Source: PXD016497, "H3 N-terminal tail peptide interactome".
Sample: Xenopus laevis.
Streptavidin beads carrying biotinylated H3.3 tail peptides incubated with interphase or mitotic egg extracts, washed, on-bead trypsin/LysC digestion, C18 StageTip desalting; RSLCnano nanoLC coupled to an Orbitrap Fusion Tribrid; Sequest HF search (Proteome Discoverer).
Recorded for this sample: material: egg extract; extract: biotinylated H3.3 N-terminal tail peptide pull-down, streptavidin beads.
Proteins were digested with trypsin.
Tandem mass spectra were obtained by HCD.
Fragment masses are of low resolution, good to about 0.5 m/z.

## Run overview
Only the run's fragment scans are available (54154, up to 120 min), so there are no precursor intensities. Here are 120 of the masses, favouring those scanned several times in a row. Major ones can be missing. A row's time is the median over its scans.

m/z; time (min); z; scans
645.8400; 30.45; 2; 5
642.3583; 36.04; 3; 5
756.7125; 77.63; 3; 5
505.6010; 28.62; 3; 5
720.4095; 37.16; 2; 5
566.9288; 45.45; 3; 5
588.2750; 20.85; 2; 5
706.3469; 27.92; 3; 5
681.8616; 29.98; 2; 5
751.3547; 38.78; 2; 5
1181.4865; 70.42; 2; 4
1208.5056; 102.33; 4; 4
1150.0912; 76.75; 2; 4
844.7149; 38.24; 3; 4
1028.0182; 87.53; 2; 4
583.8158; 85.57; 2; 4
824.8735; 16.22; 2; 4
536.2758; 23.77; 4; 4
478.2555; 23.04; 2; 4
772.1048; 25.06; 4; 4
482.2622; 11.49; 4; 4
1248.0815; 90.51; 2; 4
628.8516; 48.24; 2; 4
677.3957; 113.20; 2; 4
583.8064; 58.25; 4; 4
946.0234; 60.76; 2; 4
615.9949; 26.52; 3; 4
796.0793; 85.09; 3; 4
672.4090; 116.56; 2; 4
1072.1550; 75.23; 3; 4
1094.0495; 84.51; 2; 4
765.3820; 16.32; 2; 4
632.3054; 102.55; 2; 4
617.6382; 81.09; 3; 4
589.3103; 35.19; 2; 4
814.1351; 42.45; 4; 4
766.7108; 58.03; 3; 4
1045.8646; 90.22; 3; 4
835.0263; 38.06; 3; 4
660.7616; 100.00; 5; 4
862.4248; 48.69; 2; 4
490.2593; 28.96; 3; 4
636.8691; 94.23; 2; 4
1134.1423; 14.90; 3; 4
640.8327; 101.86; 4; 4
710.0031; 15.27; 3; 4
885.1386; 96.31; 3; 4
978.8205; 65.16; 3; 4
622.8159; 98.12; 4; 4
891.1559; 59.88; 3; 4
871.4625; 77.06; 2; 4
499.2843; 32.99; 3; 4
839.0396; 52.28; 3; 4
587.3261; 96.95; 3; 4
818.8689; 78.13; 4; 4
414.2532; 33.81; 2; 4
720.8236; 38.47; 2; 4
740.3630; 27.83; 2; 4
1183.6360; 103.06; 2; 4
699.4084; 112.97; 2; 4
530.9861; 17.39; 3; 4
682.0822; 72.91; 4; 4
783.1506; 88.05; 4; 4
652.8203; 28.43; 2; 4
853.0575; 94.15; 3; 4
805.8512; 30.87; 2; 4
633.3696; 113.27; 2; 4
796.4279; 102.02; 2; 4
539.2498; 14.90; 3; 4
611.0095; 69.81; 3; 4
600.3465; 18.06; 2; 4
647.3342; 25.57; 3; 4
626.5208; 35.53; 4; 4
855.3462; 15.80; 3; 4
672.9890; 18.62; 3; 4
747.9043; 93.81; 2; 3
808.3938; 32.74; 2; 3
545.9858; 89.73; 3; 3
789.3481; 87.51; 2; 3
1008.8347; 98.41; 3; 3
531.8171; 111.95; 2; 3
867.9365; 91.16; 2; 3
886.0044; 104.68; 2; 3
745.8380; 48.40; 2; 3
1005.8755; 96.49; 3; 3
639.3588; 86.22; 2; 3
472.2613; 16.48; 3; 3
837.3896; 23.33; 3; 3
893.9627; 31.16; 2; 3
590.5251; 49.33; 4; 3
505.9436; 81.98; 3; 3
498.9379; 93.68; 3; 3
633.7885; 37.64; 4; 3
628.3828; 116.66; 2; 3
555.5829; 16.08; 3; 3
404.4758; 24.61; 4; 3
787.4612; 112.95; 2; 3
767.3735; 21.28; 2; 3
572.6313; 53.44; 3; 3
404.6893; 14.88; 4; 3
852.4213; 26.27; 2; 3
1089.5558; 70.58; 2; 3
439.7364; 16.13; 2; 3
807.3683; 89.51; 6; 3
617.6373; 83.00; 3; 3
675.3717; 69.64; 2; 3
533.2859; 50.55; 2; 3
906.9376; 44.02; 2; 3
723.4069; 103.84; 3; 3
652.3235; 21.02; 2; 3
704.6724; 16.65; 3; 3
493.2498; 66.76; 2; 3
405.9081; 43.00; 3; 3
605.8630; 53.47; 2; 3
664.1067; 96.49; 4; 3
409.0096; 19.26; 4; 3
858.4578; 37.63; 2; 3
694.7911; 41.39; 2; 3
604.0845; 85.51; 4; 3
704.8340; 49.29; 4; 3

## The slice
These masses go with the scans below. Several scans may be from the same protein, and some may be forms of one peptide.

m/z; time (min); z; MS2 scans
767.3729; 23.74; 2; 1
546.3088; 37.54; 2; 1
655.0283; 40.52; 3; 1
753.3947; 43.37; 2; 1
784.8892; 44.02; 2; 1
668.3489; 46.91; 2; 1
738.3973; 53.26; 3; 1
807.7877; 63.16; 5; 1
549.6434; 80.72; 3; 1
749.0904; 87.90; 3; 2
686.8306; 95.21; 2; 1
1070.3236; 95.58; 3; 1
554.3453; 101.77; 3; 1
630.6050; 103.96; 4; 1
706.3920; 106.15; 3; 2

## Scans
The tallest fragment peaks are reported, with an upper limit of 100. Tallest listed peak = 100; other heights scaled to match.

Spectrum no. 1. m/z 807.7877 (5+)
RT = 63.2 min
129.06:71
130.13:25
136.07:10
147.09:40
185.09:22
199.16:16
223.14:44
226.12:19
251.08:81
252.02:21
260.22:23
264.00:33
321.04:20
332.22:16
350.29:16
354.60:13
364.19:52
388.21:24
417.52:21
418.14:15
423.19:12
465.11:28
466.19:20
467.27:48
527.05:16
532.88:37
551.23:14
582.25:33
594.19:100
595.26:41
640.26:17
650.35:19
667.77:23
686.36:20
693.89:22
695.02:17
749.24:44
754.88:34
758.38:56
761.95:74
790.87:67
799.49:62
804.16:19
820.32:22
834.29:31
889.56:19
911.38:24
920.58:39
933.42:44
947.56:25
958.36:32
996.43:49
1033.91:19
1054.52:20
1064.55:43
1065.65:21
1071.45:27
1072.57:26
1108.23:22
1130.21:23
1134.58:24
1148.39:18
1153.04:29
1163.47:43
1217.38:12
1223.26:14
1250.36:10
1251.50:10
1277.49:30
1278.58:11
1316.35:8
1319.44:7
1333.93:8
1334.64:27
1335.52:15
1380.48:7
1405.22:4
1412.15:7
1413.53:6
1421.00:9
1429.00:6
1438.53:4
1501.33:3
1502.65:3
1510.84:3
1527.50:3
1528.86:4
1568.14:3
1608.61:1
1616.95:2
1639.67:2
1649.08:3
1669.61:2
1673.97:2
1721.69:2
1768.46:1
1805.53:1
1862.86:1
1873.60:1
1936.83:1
Candidate: no reliable match

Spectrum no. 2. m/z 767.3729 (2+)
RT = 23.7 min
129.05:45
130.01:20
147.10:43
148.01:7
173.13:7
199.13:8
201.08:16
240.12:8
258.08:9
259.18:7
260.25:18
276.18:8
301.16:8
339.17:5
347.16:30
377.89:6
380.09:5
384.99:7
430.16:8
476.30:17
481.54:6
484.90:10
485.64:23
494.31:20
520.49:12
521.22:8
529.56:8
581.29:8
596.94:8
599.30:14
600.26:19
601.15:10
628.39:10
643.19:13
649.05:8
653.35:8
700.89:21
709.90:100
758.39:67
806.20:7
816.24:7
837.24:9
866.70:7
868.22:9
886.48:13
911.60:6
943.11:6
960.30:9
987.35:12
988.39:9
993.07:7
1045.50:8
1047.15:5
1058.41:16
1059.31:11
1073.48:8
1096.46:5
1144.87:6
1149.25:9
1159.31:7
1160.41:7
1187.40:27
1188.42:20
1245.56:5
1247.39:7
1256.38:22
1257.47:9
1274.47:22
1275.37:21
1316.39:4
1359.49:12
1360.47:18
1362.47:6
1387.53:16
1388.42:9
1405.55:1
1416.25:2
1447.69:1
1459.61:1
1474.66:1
Candidate: DLREEDQTAESIK (prob. 99%)
What each peak is:
129.05,y1-18
147.10,y1
201.08,a2
260.25,y2
347.16,y3
384.99,b3
476.30,y4
494.31,b8^2+
643.19,b5
653.35,y11^2+
709.90,y12^2+
758.39,precursor-18^2+
868.22,b7-18
886.48,b7
987.35,b8
988.39,b8 13C
1058.41,b9
1059.31,b9 13C
1149.25,y10
1187.40,b10
1188.42,b10 13C
1256.38,b11-18
1274.47,b11
1275.37,b11 13C
1387.53,b12
1388.42,b12 13C

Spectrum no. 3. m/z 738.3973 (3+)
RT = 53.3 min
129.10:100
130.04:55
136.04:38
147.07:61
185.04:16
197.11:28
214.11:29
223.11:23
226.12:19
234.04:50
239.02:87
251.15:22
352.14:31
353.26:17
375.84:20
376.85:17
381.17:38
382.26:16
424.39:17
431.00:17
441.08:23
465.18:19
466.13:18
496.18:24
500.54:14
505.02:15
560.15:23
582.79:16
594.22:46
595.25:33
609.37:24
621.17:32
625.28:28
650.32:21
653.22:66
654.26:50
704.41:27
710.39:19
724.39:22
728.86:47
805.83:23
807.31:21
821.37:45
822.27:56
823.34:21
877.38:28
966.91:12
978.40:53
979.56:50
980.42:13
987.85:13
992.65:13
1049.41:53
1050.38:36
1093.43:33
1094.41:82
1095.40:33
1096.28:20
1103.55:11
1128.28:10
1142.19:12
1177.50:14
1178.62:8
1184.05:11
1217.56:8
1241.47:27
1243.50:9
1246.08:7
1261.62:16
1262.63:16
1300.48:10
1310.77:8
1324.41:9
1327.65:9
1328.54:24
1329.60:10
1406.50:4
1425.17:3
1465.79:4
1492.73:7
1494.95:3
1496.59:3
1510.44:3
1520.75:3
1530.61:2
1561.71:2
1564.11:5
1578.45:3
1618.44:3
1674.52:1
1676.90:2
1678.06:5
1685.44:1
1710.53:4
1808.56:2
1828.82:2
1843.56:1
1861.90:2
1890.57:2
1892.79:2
Candidate: THIGKPSPAFQATALVNGEFK (prob. 99%)
What each peak is:
129.10,y1-18
147.07,y1
239.02,b2
352.14,b3
381.17,a4
582.79,b11^2+
594.22,y5
609.37,b12-18^2+
621.17,y18^3+
704.41,b14^2+
877.38,y8
978.40,y9
987.85,y19^2+
1049.41,y10
1050.38,y10 13C
1177.50,y11
1178.62,y11 13C
1217.56,b12-18
1492.73,y14
1520.75,b15
1561.71,y15-18
1676.90,y16
1861.90,y18

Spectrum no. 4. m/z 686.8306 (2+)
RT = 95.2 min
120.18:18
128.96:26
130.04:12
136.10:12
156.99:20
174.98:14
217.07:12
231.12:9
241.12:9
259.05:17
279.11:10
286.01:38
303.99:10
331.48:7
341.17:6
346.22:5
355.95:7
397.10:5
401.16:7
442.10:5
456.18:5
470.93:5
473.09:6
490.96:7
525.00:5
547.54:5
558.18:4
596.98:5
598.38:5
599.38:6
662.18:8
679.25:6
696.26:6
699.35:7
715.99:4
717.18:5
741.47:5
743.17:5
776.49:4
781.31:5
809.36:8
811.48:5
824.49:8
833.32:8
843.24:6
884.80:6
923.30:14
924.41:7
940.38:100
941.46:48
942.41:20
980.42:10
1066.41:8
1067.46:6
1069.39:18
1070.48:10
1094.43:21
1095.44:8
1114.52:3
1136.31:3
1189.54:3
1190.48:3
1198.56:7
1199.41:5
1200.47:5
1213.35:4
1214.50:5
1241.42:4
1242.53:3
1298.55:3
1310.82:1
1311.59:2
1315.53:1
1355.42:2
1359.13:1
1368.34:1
Candidate: SSEEPFRFNFL (prob. 99%)
What each peak is:
120.18,immonium F
156.99,b2-18
174.98,b2
279.11,y2
286.01,b3-18
303.99,b3
679.25,y5-17
696.26,y5
833.32,b7
940.38,y7
941.46,y7 13C
980.42,b8
1066.41,a9
1069.39,y8
1070.48,y8 13C
1094.43,b9
1095.44,b9 13C
1198.56,y9
1199.41,y9 13C
1241.42,b10
1242.53,b10 13C

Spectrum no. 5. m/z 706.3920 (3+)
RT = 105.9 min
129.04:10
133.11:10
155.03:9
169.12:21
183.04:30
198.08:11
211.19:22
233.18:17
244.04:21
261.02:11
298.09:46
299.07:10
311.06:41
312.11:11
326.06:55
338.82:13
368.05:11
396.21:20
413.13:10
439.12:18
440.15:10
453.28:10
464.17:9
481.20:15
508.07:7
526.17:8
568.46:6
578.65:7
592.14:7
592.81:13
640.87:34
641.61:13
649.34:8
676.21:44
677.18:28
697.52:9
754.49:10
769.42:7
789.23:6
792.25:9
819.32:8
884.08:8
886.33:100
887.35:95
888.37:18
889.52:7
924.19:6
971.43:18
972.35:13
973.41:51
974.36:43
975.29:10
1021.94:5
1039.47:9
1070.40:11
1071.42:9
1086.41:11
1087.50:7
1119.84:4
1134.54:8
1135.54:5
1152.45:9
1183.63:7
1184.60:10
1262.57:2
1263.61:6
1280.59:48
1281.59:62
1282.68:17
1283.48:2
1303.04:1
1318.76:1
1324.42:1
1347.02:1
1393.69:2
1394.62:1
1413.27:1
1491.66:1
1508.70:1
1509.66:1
Candidate: EGGLGPVNIPLVSDLTHSIAK (prob. 90%)
What each peak is:
129.04,y1-18
169.12,b2-18
244.04,b3
396.21,b5-18
592.81,y11^2+
640.87,y12^2+
697.52,y13^2+
754.49,y14^2+
769.42,y7
819.32,b9-18
971.43,y9
972.35,y9 13C
1070.40,y10
1071.42,y10 13C
1183.63,y11
1262.57,y12-18
1263.61,y12-17
1280.59,y12
1393.69,y13
1394.62,y13 13C

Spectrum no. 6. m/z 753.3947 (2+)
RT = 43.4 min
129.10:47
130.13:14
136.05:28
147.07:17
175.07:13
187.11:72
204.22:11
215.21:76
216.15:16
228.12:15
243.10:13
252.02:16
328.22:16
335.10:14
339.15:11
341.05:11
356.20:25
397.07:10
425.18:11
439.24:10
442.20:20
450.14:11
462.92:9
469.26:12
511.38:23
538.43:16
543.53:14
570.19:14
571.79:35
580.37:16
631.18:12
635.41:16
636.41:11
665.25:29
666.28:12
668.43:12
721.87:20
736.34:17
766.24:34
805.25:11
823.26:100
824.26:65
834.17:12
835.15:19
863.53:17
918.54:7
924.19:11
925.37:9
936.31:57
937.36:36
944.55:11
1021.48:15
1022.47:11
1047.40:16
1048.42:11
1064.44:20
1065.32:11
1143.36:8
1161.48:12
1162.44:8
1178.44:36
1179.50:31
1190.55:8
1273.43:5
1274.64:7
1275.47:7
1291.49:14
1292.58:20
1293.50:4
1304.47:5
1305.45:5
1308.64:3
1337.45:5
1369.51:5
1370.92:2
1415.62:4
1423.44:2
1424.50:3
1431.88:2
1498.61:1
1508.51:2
Candidate: TLLNQLGTSQDSTK (prob. 99%)
What each peak is:
129.10,y1-18
147.07,y1
187.11,a2
215.21,b2
328.22,b3
335.10,y3
425.18,b4-17
442.20,b4
450.14,y4
570.19,b5
665.25,y6
766.24,y7
805.25,y8-18
823.26,y8
824.26,y8 13C
918.54,y9-18
936.31,y9
937.36,y9 13C
1047.40,y10-17
1048.42,y10-17 13C
1064.44,y10
1065.32,y10 13C
1161.48,y11-17
1162.44,y11-17 13C
1178.44,y11
1179.50,y11 13C
1273.43,y12-18
1274.64,y12-17
1275.47,y12-17 13C
1291.49,y12

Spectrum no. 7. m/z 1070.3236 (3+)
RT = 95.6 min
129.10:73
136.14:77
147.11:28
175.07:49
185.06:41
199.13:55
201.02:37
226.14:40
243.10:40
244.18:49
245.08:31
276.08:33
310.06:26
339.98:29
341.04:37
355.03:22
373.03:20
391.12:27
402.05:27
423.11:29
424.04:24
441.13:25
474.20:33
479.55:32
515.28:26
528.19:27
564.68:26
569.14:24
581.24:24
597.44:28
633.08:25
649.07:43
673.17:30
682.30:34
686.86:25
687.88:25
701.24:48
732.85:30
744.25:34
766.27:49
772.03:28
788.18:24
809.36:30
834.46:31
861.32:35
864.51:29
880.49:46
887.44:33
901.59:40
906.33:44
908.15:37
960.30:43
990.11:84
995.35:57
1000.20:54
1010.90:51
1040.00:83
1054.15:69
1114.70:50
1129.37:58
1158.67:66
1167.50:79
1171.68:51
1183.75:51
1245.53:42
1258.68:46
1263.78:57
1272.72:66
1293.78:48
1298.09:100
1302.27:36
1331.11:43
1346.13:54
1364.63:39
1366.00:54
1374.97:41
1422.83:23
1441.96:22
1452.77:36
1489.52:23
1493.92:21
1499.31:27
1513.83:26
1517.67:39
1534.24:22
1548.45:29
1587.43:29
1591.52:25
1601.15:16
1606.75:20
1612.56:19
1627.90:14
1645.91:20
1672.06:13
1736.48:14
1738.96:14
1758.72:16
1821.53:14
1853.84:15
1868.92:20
Candidate: unidentified

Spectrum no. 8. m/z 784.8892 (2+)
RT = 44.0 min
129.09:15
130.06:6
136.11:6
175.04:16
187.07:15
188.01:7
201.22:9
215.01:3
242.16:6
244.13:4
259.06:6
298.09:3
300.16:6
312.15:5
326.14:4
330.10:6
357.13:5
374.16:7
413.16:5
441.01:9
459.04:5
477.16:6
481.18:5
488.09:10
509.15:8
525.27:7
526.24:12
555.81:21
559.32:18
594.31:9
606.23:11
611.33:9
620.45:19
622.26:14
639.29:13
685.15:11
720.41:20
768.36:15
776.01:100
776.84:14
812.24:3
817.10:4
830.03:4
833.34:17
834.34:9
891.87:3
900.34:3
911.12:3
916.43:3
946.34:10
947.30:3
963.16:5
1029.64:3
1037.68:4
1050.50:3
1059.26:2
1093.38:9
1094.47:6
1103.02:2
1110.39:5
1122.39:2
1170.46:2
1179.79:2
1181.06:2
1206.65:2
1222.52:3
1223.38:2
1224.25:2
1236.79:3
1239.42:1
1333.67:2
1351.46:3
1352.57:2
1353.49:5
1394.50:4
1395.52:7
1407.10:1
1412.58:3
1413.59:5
Candidate: EAEEFIVEQYRR (prob. 99%)
What each peak is:
136.11,immonium Y
175.04,y1
201.22,b2
312.15,b3-18
330.10,b3
441.01,b4-18
459.04,b4
477.16,y3-17
555.81,y8^2+
606.23,b5
611.33,y9-18^2+
620.45,y9^2+
622.26,y4
685.15,y10^2+
720.41,y11^2+
776.01,precursor-18^2+
833.34,y6-17
834.34,y6-17 13C
946.34,y7-17
1222.52,y9-17
1223.38,y9-17 13C
1394.50,b11

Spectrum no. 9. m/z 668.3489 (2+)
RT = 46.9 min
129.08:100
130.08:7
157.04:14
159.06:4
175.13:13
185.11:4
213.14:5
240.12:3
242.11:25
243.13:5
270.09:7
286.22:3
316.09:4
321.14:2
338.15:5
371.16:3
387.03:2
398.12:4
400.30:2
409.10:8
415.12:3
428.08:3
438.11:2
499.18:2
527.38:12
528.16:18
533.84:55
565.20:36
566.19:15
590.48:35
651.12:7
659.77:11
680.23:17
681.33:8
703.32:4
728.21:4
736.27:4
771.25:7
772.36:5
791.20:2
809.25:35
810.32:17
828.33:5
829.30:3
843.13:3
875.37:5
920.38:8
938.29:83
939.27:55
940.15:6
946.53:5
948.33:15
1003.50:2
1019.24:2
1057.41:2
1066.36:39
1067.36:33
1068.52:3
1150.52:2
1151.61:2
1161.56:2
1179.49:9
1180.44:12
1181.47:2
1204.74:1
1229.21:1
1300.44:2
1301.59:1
Candidate: GVLKEEDGVAYR (prob. 99%)
What each peak is:
129.08,a2
157.04,b2
175.13,y1
242.11,a3
270.09,b3
321.14,y2-17
338.15,y2
398.12,b4
409.10,y3
499.18,a5
527.38,b5
533.84,y9^2+
565.20,y5
566.19,y5 13C
590.48,y10^2+
680.23,y6
681.33,y6 13C
771.25,b7
791.20,y7-18
809.25,y7
828.33,b8
829.30,b8 13C
920.38,y8-18
938.29,y8
939.27,y8 13C
1066.36,y9
1179.49,y10

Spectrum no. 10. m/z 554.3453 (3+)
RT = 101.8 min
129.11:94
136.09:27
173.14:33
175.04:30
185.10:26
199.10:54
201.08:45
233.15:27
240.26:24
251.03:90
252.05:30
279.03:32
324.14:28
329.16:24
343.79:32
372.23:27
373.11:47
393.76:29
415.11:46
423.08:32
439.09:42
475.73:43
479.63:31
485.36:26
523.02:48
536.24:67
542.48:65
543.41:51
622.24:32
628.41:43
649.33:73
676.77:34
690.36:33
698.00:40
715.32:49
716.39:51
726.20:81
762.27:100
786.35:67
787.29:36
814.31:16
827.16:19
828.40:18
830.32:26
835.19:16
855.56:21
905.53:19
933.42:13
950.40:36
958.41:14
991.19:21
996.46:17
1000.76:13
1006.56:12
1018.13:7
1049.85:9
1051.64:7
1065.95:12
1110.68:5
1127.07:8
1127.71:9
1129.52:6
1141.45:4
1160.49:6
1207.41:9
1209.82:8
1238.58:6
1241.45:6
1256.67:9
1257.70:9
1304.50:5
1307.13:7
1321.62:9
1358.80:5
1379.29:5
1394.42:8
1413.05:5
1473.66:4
Candidate: LPPPMLILPFGLKPK (prob. 99%)
What each peak is:
129.11,y1-18
372.23,y3
393.76,y7^2+
485.36,y4
536.24,b5
542.48,y5
649.33,b6
726.20,y13^2+
762.27,b7
786.35,y7
787.29,y7 13C
1256.67,y11

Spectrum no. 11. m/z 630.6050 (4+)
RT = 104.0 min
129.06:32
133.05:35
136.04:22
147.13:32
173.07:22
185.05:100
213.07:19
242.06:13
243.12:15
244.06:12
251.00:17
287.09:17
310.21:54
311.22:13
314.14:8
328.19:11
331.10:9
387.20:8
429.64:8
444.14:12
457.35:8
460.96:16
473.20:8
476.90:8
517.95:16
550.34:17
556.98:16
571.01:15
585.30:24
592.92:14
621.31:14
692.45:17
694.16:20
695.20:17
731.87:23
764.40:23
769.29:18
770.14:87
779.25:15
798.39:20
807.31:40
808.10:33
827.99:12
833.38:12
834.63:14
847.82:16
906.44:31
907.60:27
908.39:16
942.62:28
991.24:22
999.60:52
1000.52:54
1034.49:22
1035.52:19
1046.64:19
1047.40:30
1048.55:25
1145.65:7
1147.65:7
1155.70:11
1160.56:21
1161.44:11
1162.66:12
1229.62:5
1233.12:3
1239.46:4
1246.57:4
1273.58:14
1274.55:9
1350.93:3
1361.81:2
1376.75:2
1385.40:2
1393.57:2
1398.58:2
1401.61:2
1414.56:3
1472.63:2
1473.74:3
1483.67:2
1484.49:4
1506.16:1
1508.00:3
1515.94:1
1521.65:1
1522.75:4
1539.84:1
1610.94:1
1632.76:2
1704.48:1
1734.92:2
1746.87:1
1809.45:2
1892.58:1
Candidate: VINTEGRVQFDLLQVLLRDYK (prob. 99%)
What each peak is:
129.06,y1-18
136.04,immonium Y
147.13,y1
185.05,a2
213.07,b2
310.21,y2
517.95,y8^2+
556.98,b5
621.31,b11-18^2+
694.16,y5
770.14,b7 or y19^3+
798.39,b14-18^2+
807.31,y6 or b14^2+
847.82,b15-18^2+
906.44,y7
1034.49,y8
1046.64,y17^2+
1147.65,y9
1522.75,y12

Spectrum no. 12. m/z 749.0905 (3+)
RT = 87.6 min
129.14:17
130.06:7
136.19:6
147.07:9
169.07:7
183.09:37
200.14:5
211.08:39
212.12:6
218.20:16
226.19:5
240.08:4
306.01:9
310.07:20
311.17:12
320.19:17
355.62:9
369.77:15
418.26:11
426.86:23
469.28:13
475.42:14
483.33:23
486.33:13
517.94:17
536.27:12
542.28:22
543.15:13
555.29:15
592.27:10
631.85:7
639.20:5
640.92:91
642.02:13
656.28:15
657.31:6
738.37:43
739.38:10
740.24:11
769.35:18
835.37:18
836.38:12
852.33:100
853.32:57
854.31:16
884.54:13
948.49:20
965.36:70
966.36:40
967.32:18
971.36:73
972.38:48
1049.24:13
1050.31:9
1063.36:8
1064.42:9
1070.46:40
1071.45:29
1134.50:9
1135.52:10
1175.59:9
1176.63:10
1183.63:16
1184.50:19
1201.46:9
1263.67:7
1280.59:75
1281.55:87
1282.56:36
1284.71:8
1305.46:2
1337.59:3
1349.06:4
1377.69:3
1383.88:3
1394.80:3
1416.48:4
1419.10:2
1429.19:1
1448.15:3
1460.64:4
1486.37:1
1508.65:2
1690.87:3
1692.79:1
Against scan 5, this peptide measures about 128.10 Da heavier. The peaks in common include that scan's y7, y9, y10, y11, y12 and y12^2+.
Candidate: KEGGLGPVNIPLVSDLTHSIAK (prob. 99%)
What each peak is:
147.07,y1
200.14,y2-18
240.08,b2-18
320.19,b7^2+
369.77,b8^2+
418.26,y4
426.86,b9^2+
483.33,b10^2+
486.33,y9^2+
536.27,y15^3+ or y10^2+
542.28,b6
555.29,y5
592.27,y11^2+
631.85,y12-18^2+
640.92,y12^2+
656.28,y6
657.31,y6 13C
738.37,b8
739.38,b8 13C
769.35,y7
835.37,b9-17
836.38,b9-17 13C
852.33,b9 or y16^2+
948.49,b10-17
965.36,b10
966.36,b10 13C
971.36,y9
972.38,y9 13C
1070.46,y10
1071.45,y10 13C
1175.59,b12
1183.63,y11
1263.67,y12-17
1280.59,y12
1690.87,b17

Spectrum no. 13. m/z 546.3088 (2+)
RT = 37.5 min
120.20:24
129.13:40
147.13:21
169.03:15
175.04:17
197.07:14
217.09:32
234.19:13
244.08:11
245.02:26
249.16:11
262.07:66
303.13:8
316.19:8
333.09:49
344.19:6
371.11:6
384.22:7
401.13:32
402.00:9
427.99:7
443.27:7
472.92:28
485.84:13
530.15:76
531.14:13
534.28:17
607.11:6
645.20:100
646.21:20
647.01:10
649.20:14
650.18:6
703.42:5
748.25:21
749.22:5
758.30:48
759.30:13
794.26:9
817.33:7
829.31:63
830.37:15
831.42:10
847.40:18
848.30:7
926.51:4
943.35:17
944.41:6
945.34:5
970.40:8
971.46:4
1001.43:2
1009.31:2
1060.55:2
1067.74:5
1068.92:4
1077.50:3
Candidate: FPVVSQSVTK (prob. 85%)
What each peak is:
129.13,y1-18
147.13,y1
217.09,a2
245.02,b2
316.19,a3 or y6-18^2+
344.19,b3
443.27,b4
472.92,y9^2+
530.15,b5
531.14,b5 13C
649.20,y6
650.18,y6 13C
748.25,y7
749.22,y7 13C
847.40,y8
848.30,y8 13C
926.51,y9-18

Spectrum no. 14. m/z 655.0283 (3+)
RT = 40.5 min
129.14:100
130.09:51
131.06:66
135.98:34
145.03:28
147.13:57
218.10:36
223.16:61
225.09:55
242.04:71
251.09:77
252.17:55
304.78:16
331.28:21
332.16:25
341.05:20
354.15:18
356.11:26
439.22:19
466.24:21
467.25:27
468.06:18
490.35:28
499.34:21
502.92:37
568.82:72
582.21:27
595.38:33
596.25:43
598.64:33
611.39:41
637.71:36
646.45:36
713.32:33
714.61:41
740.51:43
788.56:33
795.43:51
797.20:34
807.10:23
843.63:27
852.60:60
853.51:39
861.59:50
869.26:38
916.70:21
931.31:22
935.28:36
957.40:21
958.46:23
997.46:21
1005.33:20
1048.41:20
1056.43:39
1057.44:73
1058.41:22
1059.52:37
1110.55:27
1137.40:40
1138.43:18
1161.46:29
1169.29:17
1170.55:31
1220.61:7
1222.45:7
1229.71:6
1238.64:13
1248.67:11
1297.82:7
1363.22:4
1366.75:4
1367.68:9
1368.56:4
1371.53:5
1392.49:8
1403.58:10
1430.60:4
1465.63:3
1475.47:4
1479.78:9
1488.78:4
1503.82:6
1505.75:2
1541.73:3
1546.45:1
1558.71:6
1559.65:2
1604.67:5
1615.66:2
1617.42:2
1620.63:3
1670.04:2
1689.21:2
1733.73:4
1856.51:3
Candidate: LQQNLQQIQHSTNVLAK (prob. 99%)
What each peak is:
129.14,y1-18
147.13,y1
218.10,y2
225.09,b2-17
242.04,b2
331.28,y3
466.24,b4-18
467.25,b4-17
490.35,y9-18^2+
499.34,y9^2+
740.51,y13^2+
797.20,y14^2+
861.59,y15^2+
869.26,y8
916.70,y16-18^2+
997.46,y9
1110.55,y10
1220.61,y11-18
1238.64,y11
1366.75,y12
1479.78,y13

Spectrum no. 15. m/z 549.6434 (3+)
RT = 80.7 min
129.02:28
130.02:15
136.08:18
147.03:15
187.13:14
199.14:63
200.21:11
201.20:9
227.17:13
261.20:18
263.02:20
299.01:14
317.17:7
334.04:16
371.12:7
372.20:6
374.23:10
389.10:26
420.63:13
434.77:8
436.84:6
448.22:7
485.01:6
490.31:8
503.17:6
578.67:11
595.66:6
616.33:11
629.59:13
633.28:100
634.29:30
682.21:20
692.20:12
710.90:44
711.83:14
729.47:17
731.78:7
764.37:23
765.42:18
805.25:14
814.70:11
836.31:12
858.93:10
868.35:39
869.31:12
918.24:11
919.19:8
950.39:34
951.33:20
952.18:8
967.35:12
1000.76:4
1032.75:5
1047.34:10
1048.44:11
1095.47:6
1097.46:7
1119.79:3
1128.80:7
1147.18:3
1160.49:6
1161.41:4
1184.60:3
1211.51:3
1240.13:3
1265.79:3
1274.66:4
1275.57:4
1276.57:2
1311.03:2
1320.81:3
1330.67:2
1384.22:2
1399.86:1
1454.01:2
Candidate: LIYYDHILIELNK (prob. 99%)
What each peak is:
129.02,y1-18
136.08,immonium Y
147.03,y1
199.14,a2
227.17,b2
261.20,y2
374.23,y3
490.31,y8^2+
503.17,y4
616.33,y5
629.59,y10^2+
710.90,y11^2+
729.47,y6
805.25,b6

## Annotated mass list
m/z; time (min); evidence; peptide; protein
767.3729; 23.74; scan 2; DLREEDQTAESIK; mmcm6
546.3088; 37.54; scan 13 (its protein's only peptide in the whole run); FPVVSQSVTK; 5'-(N(7)-methylguanosine 5'-triphospho)-[mRNA] hydrolase (A0A974D614) (rests on one peptide)
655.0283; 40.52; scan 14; LQQNLQQIQHSTNVLAK; t-SNARE coiled-coil homology domain-containing protein (A0A974HY59)
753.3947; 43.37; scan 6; TLLNQLGTSQDSTK; t-SNARE coiled-coil homology domain-containing protein (A0A974HY59)
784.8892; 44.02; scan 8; EAEEFIVEQYRR; mmcm6
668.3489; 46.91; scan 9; GVLKEEDGVAYR; Peroxiredoxin-2 (A0A974HUI4)
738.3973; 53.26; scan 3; THIGKPSPAFQATALVNGEFK; Peroxiredoxin-2 (A0A974HUI4)
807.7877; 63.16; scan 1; unlabelled; -
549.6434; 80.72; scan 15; LIYYDHILIELNK; mmcm6
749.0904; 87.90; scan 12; KEGGLGPVNIPLVSDLTHSIAK; Peroxiredoxin-2 (A0A974HUI4)
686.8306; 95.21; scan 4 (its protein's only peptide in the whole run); SSEEPFRFNFL; c9h8orf33.L (rests on one peptide)
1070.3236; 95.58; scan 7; unlabelled; -
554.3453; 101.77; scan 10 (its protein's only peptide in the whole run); LPPPMLILPFGLKPK; Protein diaphanous homolog 3 (A0A974DQH9) (rests on one peptide)
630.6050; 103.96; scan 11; VINTEGRVQFDLLQVLLRDYK; pold1.L
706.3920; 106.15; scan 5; EGGLGPVNIPLVSDLTHSIAK; Peroxiredoxin-2 (A0A974HUI4)

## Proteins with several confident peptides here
- Scans 2, 8 and 15: 3 peptides of Maternal DNA replication licensing factor mcm6 (mmcm6, Q5FWY4). These scans cover residues 316-328, 591-602 and 777-789 of its 821 residues.
- Scans 3, 5, 9 and 12: 4 peptides of Peroxiredoxin-2 (XELAEV_18019080mg, A0A974HUI4). These scans cover residues 10-30, 96-117 and 120-131 of its 202 residues.
- Scans 6 and 14: 2 peptides of t-SNARE coiled-coil homology domain-containing protein (XELAEV_18012492mg, A0A974HY59). These scans cover residues 37-67 of its 270 residues.